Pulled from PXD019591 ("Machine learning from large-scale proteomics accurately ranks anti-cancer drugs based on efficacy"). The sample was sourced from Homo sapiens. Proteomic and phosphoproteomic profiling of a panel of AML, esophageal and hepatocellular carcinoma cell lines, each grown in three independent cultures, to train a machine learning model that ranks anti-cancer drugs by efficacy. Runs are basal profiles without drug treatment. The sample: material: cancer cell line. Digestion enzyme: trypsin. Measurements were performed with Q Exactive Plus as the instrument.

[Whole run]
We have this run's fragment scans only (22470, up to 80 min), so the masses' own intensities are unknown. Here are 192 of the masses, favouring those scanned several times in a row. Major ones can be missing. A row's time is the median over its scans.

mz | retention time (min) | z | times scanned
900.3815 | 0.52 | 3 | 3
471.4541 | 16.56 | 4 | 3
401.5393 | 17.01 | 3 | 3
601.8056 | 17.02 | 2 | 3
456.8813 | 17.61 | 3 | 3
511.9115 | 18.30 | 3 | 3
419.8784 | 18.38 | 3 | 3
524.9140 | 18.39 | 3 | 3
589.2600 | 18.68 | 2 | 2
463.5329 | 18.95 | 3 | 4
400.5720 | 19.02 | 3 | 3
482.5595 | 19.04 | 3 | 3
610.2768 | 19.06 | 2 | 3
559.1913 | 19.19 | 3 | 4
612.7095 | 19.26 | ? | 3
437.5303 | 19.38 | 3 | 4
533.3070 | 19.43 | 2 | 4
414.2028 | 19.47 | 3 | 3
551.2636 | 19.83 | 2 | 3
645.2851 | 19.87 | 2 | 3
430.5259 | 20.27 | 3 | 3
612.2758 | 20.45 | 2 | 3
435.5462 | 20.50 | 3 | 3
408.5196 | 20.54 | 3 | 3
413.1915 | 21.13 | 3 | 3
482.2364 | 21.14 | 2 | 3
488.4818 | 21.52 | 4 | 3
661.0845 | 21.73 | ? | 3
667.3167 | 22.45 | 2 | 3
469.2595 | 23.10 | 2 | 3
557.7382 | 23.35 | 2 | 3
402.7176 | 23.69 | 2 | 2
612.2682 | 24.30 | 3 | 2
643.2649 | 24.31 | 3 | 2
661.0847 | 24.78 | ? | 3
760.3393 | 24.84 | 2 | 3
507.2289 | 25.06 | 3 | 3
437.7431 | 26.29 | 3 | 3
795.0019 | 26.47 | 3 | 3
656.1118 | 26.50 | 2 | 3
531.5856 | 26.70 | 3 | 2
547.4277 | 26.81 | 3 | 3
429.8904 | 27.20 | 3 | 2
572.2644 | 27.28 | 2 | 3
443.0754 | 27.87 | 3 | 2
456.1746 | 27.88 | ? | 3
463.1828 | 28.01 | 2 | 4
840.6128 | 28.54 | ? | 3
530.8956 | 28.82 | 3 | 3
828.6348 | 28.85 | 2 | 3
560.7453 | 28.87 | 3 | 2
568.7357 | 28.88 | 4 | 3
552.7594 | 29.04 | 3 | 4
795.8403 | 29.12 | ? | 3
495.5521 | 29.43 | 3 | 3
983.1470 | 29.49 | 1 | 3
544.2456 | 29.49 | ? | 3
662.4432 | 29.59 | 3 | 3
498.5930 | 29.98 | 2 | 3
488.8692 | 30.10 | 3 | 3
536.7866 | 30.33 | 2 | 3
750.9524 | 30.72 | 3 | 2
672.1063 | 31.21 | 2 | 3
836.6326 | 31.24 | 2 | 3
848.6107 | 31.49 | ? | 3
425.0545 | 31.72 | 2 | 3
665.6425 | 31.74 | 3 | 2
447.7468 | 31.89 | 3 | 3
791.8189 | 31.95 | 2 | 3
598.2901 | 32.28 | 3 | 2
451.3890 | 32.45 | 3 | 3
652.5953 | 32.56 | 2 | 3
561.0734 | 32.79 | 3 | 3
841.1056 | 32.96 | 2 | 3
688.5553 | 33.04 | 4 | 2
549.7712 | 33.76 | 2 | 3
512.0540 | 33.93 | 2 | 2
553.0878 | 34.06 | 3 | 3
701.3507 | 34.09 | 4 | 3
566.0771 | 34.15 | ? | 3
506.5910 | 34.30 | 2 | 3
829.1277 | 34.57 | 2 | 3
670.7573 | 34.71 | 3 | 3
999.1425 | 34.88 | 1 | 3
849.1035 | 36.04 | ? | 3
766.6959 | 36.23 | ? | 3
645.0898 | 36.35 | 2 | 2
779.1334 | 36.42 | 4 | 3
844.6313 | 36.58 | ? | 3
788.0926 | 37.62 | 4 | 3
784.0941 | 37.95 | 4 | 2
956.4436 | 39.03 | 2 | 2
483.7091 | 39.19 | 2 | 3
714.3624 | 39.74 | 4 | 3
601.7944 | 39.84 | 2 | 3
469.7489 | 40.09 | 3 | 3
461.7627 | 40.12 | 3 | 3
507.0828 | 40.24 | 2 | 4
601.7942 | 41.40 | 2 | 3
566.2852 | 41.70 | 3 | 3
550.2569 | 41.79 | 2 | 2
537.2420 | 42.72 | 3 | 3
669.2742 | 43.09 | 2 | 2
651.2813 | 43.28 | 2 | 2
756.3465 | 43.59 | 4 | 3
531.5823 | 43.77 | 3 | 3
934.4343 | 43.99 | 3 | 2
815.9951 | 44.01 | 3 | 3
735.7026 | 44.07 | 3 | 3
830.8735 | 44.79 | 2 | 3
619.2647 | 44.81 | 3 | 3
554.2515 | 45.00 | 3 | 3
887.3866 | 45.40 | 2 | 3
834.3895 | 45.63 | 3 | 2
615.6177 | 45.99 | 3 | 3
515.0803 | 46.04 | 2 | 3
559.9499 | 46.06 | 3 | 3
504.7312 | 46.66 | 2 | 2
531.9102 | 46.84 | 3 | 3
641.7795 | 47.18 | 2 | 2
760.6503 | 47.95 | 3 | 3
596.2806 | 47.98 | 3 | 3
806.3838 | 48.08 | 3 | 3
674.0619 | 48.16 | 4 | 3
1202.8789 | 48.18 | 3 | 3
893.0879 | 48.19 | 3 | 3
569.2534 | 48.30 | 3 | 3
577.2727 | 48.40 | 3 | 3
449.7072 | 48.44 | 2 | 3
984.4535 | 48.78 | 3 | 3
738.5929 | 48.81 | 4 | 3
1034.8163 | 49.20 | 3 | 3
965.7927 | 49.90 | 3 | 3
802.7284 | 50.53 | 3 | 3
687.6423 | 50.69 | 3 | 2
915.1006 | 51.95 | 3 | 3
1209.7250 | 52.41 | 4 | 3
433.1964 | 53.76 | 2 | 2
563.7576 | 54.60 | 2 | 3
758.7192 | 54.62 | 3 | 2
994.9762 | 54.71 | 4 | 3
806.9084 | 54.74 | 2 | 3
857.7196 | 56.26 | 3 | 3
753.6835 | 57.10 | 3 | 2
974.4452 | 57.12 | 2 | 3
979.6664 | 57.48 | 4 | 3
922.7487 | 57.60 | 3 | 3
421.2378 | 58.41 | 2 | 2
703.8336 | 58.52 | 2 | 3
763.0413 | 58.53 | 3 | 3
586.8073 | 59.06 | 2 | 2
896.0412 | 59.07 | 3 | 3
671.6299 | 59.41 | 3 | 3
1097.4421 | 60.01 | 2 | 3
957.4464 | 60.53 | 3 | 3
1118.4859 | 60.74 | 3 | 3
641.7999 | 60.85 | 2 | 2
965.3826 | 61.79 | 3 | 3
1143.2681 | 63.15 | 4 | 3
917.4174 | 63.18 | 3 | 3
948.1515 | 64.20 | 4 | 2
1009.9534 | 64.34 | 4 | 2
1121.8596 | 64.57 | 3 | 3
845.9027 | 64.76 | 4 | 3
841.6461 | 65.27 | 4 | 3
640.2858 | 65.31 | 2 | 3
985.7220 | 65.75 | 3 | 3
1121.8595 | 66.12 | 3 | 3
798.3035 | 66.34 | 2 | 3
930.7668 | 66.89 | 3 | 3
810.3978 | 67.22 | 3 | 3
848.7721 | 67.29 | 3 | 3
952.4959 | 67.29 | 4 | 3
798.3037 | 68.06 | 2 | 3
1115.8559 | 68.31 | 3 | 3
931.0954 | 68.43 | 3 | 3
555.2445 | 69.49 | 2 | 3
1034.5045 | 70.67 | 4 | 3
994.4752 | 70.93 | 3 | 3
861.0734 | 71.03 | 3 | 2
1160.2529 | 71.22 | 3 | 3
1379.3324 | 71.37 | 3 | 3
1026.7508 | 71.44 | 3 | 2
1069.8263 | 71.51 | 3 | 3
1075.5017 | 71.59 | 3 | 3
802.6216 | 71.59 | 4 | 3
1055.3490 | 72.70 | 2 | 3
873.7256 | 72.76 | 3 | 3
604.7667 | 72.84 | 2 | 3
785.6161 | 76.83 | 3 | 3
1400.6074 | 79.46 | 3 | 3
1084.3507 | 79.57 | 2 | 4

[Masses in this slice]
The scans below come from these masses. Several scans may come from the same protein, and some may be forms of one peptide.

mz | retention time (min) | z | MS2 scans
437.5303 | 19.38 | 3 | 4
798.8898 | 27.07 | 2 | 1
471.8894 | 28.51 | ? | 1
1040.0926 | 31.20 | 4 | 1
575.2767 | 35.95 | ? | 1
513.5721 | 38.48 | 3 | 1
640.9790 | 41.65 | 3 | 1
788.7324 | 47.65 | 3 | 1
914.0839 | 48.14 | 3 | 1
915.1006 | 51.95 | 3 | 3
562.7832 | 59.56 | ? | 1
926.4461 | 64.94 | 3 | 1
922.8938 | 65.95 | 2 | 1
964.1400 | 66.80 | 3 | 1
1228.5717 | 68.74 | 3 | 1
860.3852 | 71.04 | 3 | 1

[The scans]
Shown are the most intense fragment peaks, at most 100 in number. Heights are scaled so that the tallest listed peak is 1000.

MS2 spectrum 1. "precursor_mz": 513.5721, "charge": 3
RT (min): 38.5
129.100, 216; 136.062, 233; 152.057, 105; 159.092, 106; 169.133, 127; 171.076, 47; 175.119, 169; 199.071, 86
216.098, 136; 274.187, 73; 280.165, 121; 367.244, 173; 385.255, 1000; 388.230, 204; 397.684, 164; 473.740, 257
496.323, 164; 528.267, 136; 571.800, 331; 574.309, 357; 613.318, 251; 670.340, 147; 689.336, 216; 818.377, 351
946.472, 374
Top hit: TNT(ph)PVKEDWNVR (high, 99%)
From: General transcription factor II-I (GTF2I, P78347)
Assigned peaks:
946.472 → y7
574.309 → y4
818.377 → y6
571.800 → y9 2+
473.740 → y7 2+
613.318 → y10-H3PO4 2+
689.336 → y5
388.230 → y3
175.119 → y1
670.340 → y11-H3PO4 2+
216.098 → b2
159.092 → imm W
199.071 → b2-NH3
274.187 → y2

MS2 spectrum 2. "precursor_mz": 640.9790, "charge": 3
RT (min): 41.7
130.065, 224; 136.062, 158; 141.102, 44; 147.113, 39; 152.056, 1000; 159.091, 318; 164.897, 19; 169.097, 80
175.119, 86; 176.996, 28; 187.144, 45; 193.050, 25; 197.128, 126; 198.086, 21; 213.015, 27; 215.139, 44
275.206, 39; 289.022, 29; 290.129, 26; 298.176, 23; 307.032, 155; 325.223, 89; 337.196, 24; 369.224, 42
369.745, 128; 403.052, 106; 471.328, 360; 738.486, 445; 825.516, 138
Top hit: QSQS(ph)PSTNWSPAVPVKK (medium, 65%) / QS(ph)QSPSTNWSPAVPVKK (very low, 10%) / QSQSPS(ph)TNWSPAVPVKK (very low, 10%)
Too few site-determining ions to place the modification firmly.
From: Serine/arginine repetitive matrix protein 1 (SRRM1, Q8IYB3)
Assigned peaks, assuming the first:
738.486 → y7
471.328 → y4
159.091 → imm W
825.516 → y8
369.745 → y7 2+
325.223 → int PVK
275.206 → y2
147.113 → y1
198.086 → b2-H2O

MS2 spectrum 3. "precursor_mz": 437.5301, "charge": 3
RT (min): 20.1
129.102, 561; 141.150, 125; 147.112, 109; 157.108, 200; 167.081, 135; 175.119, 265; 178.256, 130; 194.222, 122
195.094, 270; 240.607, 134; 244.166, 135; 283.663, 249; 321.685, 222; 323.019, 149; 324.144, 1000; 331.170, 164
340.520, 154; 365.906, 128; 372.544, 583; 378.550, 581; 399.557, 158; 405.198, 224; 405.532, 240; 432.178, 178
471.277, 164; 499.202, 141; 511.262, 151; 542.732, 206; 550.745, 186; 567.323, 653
Top hit: RRS(ph)PS(ph)PPPTR (fairly high, 85%)
From: Serine/arginine repetitive matrix protein 1 (SRRM1, Q8IYB3)
Assigned peaks:
567.323 → y5
175.119 → y1
157.108 → b2 2+
240.607 → b3 2+

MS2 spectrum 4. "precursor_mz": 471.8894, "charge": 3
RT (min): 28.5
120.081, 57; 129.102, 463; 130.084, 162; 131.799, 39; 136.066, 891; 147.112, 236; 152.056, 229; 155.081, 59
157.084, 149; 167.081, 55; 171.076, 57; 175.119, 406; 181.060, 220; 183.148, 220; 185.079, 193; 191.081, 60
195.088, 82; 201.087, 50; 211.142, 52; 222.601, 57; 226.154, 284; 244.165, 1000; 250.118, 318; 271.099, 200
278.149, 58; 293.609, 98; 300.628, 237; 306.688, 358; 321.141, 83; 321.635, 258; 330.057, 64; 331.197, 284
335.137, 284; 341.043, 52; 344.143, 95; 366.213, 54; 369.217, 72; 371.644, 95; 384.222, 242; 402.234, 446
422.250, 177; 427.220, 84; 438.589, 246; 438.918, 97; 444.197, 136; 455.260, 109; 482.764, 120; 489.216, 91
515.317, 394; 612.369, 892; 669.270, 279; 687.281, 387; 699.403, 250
Top hit: QS(ph)PGHQSPLASPK (high, 99%)
From: Zinc finger protein 687 (ZNF687, Q8N1G0)
Assigned peaks:
244.165 → y2
612.369 → y6
129.102 → y1-H2O
402.234 → y4
515.317 → y5
306.688 → y6 2+
226.154 → y2-H2O
331.197 → y3
699.403 → y7
384.222 → y4-H2O
147.112 → y1
130.084 → y1-NH3
482.764 → y9 2+
489.216 → b5-H3PO4

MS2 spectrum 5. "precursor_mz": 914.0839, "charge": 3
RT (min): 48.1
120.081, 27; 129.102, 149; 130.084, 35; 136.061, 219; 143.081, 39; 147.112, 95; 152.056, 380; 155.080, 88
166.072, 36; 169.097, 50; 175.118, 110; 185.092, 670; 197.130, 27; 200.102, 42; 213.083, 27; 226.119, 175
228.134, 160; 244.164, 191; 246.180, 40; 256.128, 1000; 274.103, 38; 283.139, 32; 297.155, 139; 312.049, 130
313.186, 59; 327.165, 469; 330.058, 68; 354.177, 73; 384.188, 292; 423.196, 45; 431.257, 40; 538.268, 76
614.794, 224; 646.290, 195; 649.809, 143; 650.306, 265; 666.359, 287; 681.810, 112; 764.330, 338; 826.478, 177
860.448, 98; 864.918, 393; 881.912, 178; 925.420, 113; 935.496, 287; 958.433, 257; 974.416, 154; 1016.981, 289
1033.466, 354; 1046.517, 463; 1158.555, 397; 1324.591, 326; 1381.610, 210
Top hit: (ac)-AAAAGPGAALSPRPC(cam)DSDPATPGAQS(ph)PK (fairly high, 90%)
From: PHD finger protein 10 (PHF10, Q8WUB8)
Assigned peaks:
256.128 → b3
185.092 → b2
327.165 → b4
1158.555 → y24-H3PO4 2+
1033.466 → y10
764.330 → y7
384.188 → b5
666.359 → y7-H3PO4
935.496 → y10-H3PO4
244.164 → y2
881.912 → y17-H3PO4 2+
226.119 → int AGP
228.134 → a3
974.416 → y18 2+
129.102 → y1-H2O
297.155 → int AAGP
925.420 → y18-H3PO4 2+
147.112 → y1
155.080 → int GP
354.177 → int PGAQ
313.186 → y3-H3PO4
169.097 → int PA
200.102 → int AQ
143.081 → int AA
130.084 → y1-NH3
283.139 → int AGPG

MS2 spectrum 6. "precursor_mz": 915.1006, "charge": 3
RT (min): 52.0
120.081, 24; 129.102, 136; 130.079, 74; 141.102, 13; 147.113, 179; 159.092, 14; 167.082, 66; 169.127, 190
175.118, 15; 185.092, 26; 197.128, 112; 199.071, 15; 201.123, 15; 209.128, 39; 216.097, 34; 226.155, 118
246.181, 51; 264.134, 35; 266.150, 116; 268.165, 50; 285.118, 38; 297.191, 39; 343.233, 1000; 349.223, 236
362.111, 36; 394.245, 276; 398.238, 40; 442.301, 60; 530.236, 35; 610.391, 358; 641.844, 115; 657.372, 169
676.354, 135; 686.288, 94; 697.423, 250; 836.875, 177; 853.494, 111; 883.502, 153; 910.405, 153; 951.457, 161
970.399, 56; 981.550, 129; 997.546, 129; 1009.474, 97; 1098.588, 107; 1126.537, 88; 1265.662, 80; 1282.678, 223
Top hit: KPPAPPS(ph)PVQSQS(ph)PSTNWSPAVPVK (fairly high, 90%) / KPPAPPS(ph)PVQS(ph)QSPSTNWSPAVPVK (very low, 5%)
Too few site-determining ions to place the modification firmly.
From: Serine/arginine repetitive matrix protein 1 (SRRM1, Q8IYB3)
Assigned peaks, assuming the first:
343.233 → y3
610.391 → y6
394.245 → b4
697.423 → y7
1282.678 → y12
147.113 → y1
657.372 → b7-H3PO4
883.502 → y8
129.102 → y1-H2O
676.354 → y13-H3PO4 2+
981.550 → b10-H3PO4
997.546 → y9
226.155 → b2
266.150 → int PPA
641.844 → y12 2+
197.128 → int PV
853.494 → b9-H3PO4
1098.588 → y10
686.288 → int PPS(ph)PVQ
1126.537 → y21-H3PO4 2+
167.082 → int PS-H2O
442.301 → y4
246.181 → y2
268.165 → int PAV
209.128 → b2-NH3
362.111 → int PPS(ph)
216.097 → int QS
185.092 → int PS
159.092 → imm W

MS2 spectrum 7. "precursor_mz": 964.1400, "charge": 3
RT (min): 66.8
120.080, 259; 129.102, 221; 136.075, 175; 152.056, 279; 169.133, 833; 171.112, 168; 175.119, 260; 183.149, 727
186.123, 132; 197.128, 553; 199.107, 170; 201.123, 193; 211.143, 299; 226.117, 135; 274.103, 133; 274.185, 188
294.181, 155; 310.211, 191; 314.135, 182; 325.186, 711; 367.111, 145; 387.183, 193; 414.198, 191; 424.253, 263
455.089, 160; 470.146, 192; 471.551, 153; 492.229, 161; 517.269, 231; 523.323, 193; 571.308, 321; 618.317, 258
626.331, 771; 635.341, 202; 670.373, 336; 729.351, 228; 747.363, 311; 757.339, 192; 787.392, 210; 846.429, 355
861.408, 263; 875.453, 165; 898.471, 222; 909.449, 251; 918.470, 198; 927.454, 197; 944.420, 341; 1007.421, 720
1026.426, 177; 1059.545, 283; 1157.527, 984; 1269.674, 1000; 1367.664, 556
Top hit: LSDALAVEDDQVAPVPLNVVETS(ph)SSVR (very low, 35%) / LSDALAVEDDQVAPVPLNVVETSSS(ph)VR (very low, 35%) / LSDALAVEDDQVAPVPLNVVETSS(ph)SVR (very low, 20%) / LSDALAVEDDQVAPVPLNVVET(ph)SSSVR (very low, 5%)
Too few site-determining ions to place the modification firmly.
From: Kinectin (KTN1, Q86UP2)
Assigned peaks, assuming the first:
1269.674 → y12-H3PO4
1157.527 → b11
325.186 → int PLN
1367.664 → y12
846.429 → y8-H3PO4
944.420 → y8
670.373 → b7
571.308 → b6
747.363 → y7-H3PO4
1059.545 → y10-H3PO4
424.253 → int VPLN
175.119 → y1
618.317 → y6-H3PO4
517.269 → y5-H3PO4
635.341 → y12-H3PO4 2+
523.323 → int PLNVV
201.123 → b2
387.183 → b4
310.211 → int VPL
414.198 → int DQVA
274.185 → y2
294.181 → int PVP
274.103 → int SDA

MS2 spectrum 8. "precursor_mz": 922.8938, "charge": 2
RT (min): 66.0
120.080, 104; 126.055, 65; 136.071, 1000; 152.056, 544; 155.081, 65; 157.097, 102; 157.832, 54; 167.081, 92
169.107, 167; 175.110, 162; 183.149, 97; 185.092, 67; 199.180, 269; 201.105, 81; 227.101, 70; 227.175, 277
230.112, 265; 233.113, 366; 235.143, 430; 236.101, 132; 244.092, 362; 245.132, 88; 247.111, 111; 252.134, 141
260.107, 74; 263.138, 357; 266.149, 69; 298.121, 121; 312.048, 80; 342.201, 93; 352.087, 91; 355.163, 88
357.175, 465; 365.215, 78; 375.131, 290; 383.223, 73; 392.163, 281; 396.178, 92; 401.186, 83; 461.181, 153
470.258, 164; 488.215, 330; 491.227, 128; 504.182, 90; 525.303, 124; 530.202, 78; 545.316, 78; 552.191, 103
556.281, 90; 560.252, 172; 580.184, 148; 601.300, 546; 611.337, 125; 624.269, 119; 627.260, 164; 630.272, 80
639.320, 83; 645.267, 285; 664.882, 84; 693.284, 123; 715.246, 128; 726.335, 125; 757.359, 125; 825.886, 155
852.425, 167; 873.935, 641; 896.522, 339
Top hit: ILDQMPAT(ph)PSSPMYVD (low, 55%) / ILDQMPATPSS(ph)PMYVD (very low, 30%) / ILDQMPATPS(ph)SPMYVD (very low, 10%)
Too few site-determining ions to place the modification firmly.
From: Dual specificity mitogen-activated protein kinase kinase 4 (MAP2K4, P45985)
Assigned peaks, assuming the first:
601.300 → b5
233.113 → y2
227.175 → b2
199.180 → a2
852.425 → b8-H3PO4
470.258 → b4
693.284 → y6-H2O
624.269 → y5
342.201 → b3
396.178 → y3

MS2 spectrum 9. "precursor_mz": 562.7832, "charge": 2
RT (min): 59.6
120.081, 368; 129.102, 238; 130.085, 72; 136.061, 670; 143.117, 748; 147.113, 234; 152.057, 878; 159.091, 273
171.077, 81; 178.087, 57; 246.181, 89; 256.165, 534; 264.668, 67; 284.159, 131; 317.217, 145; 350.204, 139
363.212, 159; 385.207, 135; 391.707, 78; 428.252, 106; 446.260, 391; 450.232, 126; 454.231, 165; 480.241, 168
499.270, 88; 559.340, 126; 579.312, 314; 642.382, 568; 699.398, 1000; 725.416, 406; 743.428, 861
Top hit: (ac)-AGITT(ph)IEAVK (high, 98%)
From: Isoform 2 of Tropomyosin alpha-3 chain (TPM3, P06753-2) (or a close relative)
Assigned peaks:
743.428 → y7-H3PO4
642.382 → y6-H3PO4
256.165 → a3
446.260 → y4
129.102 → y1-H2O
147.113 → y1
317.217 → y3
385.207 → b4
284.159 → b3
559.340 → y5
428.252 → y4-H2O
246.181 → y2
171.077 → b2
130.085 → y1-NH3

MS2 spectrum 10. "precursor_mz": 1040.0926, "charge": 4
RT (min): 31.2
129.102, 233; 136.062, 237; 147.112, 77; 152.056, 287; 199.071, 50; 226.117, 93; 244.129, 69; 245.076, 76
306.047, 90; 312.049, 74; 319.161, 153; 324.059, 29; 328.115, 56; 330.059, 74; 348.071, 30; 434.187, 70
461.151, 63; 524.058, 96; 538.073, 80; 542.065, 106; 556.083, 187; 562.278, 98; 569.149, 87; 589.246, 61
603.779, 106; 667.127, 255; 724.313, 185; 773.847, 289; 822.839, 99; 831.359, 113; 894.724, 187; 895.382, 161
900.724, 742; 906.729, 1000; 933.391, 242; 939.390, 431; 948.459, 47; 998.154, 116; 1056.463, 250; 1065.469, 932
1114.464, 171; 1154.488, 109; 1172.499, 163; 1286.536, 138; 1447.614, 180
Top hit: unidentified

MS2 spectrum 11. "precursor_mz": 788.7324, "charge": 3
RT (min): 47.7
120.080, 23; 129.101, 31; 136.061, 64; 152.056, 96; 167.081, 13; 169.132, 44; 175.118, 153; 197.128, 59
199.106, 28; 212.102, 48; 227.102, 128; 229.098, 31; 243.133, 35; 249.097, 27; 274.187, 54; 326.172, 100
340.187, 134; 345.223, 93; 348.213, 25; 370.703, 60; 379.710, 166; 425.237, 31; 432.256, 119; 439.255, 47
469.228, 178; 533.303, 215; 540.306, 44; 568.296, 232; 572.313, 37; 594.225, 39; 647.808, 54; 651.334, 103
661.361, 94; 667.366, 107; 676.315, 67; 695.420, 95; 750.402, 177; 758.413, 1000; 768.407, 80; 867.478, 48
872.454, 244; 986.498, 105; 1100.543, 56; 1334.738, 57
Top hit: VPEIEVTVEGPNNNNPQTSAVR (high, 99%)
From: General transcription factor II-I (GTF2I, P78347)
Assigned peaks:
758.413 → y7
872.454 → y8
568.296 → b5
533.303 → y5
469.228 → int PEIE
750.402 → b7-H2O
379.710 → y7 2+
175.118 → y1
340.187 → int PEI
227.102 → int PE
432.256 → y4
667.366 → b6
986.498 → y9
326.172 → b3
661.361 → y6
345.223 → y3
768.407 → b7
676.315 → y13-NH3 2+
370.703 → y7-H2O 2+
197.128 → b2
1100.543 → y10
274.187 → y2
647.808 → y12-NH3 2+
212.102 → int PN
867.478 → b8
439.255 → b4
169.132 → a2
243.133 → int EI
199.106 → int PE-CO

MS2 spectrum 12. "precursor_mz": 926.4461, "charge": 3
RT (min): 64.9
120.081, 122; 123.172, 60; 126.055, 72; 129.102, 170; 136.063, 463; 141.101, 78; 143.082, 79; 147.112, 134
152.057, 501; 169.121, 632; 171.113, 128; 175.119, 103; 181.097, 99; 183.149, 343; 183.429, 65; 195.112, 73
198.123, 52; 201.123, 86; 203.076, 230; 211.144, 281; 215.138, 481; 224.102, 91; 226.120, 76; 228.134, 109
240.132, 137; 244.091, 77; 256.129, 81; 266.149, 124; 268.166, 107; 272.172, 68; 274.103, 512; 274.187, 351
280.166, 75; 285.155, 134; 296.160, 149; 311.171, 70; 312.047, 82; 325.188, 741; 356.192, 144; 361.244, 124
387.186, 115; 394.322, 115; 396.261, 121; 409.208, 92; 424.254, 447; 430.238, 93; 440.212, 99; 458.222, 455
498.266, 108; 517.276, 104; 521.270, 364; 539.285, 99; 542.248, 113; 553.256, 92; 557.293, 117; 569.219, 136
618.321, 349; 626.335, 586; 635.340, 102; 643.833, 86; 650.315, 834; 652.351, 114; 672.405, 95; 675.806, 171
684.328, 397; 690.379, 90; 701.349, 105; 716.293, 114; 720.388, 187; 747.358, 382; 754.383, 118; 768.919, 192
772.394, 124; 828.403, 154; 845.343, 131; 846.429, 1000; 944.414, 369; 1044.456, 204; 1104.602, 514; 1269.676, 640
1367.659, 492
Top hit: SDALAVEDDQVAPVPLNVVETSSS(ph)VR (low, 60%) / SDALAVEDDQVAPVPLNVVETSS(ph)SVR (very low, 25%) / SDALAVEDDQVAPVPLNVVETS(ph)SSVR (very low, 10%)
Too few site-determining ions to place the modification firmly.
From: Kinectin (KTN1, Q86UP2)
Assigned peaks, assuming the first:
846.429 → y8-H3PO4
325.188 → int PLN
1269.676 → y12-H3PO4
274.103 → b3
1367.659 → y12
458.222 → b5
424.254 → int VPLN
684.328 → y12 2+
747.358 → y7-H3PO4
944.414 → y8
274.187 → y2
618.321 → y6-H3PO4
1044.456 → b10
768.919 → y15-H3PO4 2+
675.806 → y12-NH3 2+
845.343 → y7
557.293 → b6
387.186 → b4
716.293 → y6
268.166 → int VAP
517.276 → y5-H3PO4
175.119 → y1
635.340 → y12-H3PO4 2+
440.212 → b5-H2O
539.285 → b6-H2O
430.238 → y4-H3PO4

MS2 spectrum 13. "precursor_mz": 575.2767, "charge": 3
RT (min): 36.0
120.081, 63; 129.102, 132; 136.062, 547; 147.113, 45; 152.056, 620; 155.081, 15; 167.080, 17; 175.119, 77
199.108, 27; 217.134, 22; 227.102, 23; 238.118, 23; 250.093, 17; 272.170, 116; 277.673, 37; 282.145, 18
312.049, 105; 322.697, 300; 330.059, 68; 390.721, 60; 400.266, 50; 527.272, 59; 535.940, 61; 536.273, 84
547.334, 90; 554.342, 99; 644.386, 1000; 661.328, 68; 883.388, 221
Top hit: TPTQTNGS(ph)NVPFKPR (very low, 35%) / TPT(ph)QTNGSNVPFKPR (very low, 25%) / T(ph)PTQTNGSNVPFKPR (very low, 20%) / TPTQT(ph)NGSNVPFKPR (very low, 15%)
Too few site-determining ions to place the modification firmly.
From: General transcription factor II-I (GTF2I, P78347)
Assigned peaks, assuming the first:
644.386 → y5
322.697 → y5 2+
883.388 → b9-H3PO4
272.170 → y2
547.334 → y4
175.119 → y1
120.081 → imm F
400.266 → y3
199.108 → b2
282.145 → b3-H2O

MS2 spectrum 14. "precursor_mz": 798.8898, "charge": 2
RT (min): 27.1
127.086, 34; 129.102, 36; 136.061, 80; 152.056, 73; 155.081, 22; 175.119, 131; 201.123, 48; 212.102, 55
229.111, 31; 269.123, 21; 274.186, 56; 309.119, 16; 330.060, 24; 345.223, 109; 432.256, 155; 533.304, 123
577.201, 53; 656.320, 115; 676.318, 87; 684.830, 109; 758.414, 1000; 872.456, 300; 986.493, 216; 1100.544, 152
Against scan 11, the neutral mass is about 767.41 Da lighter. Recurring here: scan 11's y2, y3, y4, y5, y7, y8, y9 and y10.
Top hit: VEGPNNNNPQTSAVR (high, 99%)
From: General transcription factor II-I (GTF2I, P78347)
Assigned peaks:
758.414 → y7
872.456 → y8
986.493 → y9
432.256 → y4
1100.544 → y10
175.119 → y1
533.304 → y5
656.320 → y12 2+
684.830 → y13 2+
345.223 → y3
676.318 → y13-NH3 2+
274.186 → y2
212.102 → int PN
201.123 → a2
127.086 → int GP-CO
155.081 → int GP
269.123 → int GPN

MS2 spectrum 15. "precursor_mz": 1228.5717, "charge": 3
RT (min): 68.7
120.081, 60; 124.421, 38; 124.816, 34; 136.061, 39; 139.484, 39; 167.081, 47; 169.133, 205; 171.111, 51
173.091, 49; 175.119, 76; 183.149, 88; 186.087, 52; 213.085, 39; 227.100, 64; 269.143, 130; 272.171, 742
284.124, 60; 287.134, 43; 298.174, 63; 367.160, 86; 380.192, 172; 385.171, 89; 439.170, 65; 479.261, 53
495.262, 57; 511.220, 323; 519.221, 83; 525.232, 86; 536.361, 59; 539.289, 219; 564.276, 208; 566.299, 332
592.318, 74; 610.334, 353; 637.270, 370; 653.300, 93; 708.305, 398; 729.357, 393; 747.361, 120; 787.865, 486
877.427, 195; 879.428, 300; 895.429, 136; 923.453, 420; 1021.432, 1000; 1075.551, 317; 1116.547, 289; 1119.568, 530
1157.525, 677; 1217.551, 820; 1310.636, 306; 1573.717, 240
Top hit: GGATPLSYPSPGPQPPGPSWTATFDPVPTDAPTS(ph)PR (fairly high, 90%)
From: Serine/threonine-protein phosphatase 6 regulatory subunit 1 (PPP6R1, Q9UPN7)
Assigned peaks:
1021.432 → y9
1217.551 → y11
272.171 → y2
1119.568 → y11-H3PO4
923.453 → y9-H3PO4
708.305 → y6
729.357 → b8-H2O
637.270 → y5
610.334 → y6-H3PO4
511.220 → y9 2+
1310.636 → b14
539.289 → y5-H3PO4
564.276 → int PSPGPQ
380.192 → int PGPQ
747.361 → b8
385.171 → int PTDA
175.119 → y1
439.170 → y3
298.174 → int PLS
120.081 → imm F
284.124 → int DAP
479.261 → b6-H2O
186.087 → b3
173.091 → int AT
287.134 → b4
213.085 → int DP

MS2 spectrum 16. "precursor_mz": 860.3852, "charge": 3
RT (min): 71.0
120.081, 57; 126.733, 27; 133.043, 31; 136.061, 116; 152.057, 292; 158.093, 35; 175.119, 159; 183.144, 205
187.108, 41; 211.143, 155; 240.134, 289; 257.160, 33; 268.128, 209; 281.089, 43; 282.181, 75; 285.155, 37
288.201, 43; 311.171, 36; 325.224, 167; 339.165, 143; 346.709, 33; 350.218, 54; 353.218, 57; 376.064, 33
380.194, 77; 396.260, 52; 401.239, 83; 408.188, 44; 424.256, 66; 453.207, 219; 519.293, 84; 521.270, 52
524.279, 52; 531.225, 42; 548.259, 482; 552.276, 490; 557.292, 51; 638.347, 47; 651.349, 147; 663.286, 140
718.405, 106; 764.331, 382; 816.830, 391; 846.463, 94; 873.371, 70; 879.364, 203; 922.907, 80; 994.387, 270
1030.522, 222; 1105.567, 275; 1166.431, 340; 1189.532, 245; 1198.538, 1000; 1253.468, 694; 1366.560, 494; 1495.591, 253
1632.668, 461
Top hit: LS(ph)GLANVVLHELSGDDDTDQNMR (high, 99%)
From: Golgin subfamily B member 1 (GOLGB1, Q14789)
Assigned peaks:
1253.468 → y11
1366.560 → y12
548.259 → y4
816.830 → y14 2+
764.331 → y6
1166.431 → y10
240.134 → b3-H3PO4
994.387 → y8
1495.591 → y13
879.364 → y7
175.119 → y1
663.286 → y5
922.907 → y16 2+
380.194 → int LHE
873.371 → y15 2+
424.256 → b5-H3PO4
353.218 → b4-H3PO4
350.218 → int VLH
281.089 → b2
285.155 → int ANV
158.093 → y1-NH3

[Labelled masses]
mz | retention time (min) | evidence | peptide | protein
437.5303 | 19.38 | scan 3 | RRS(ph)PS(ph)PPPTR | SRRM1
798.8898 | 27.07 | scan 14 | VEGPNNNNPQTSAVR | GTF2I
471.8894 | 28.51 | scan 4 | QS(ph)PGHQSPLASPK | ZNF687
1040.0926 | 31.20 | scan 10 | unassigned | -
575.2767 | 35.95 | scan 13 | TPTQTNGS(ph)NVPFKPR (site uncertain) | GTF2I
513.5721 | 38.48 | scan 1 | TNT(ph)PVKEDWNVR | GTF2I
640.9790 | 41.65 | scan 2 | QSQS(ph)PSTNWSPAVPVKK (site uncertain) | SRRM1
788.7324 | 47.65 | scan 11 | VPEIEVTVEGPNNNNPQTSAVR | GTF2I
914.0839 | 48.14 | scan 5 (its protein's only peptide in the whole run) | (ac)-AAAAGPGAALSPRPC(cam)DSDPATPGAQS(ph)PK | PHF10 (rests on one peptide)
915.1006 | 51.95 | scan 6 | KPPAPPS(ph)PVQSQS(ph)PSTNWSPAVPVK (site uncertain) | SRRM1
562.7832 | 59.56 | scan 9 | (ac)-AGITT(ph)IEAVK | TPM3 (or a close relative)
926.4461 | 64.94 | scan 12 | SDALAVEDDQVAPVPLNVVETSSS(ph)VR (site uncertain) | KTN1
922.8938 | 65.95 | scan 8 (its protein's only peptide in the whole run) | ILDQMPAT(ph)PSSPMYVD (site uncertain) | MAP2K4 (rests on one peptide)
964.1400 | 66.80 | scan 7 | LSDALAVEDDQVAPVPLNVVETS(ph)SSVR (site uncertain) | KTN1
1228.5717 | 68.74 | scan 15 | GGATPLSYPSPGPQPPGPSWTATFDPVPTDAPTS(ph)PR | PPP6R1
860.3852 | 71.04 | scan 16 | LS(ph)GLANVVLHELSGDDDTDQNMR | GOLGB1

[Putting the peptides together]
- Scans 1, 11, 13 and 14: 4 peptides of General transcription factor II-I (GTF2I, P78347). These scans cover residues 556-567 and 681-717 of its 998 residues.
- Scans 2, 3 and 6: 3 peptides of Serine/arginine repetitive matrix protein 1 (SRRM1, Q8IYB3). These scans cover residues 547-556 and 763-788 of its 904 residues.
- Scans 7 and 12: 2 peptides of Kinectin (KTN1, Q86UP2). These scans cover residues 86-112 of its 1357 residues.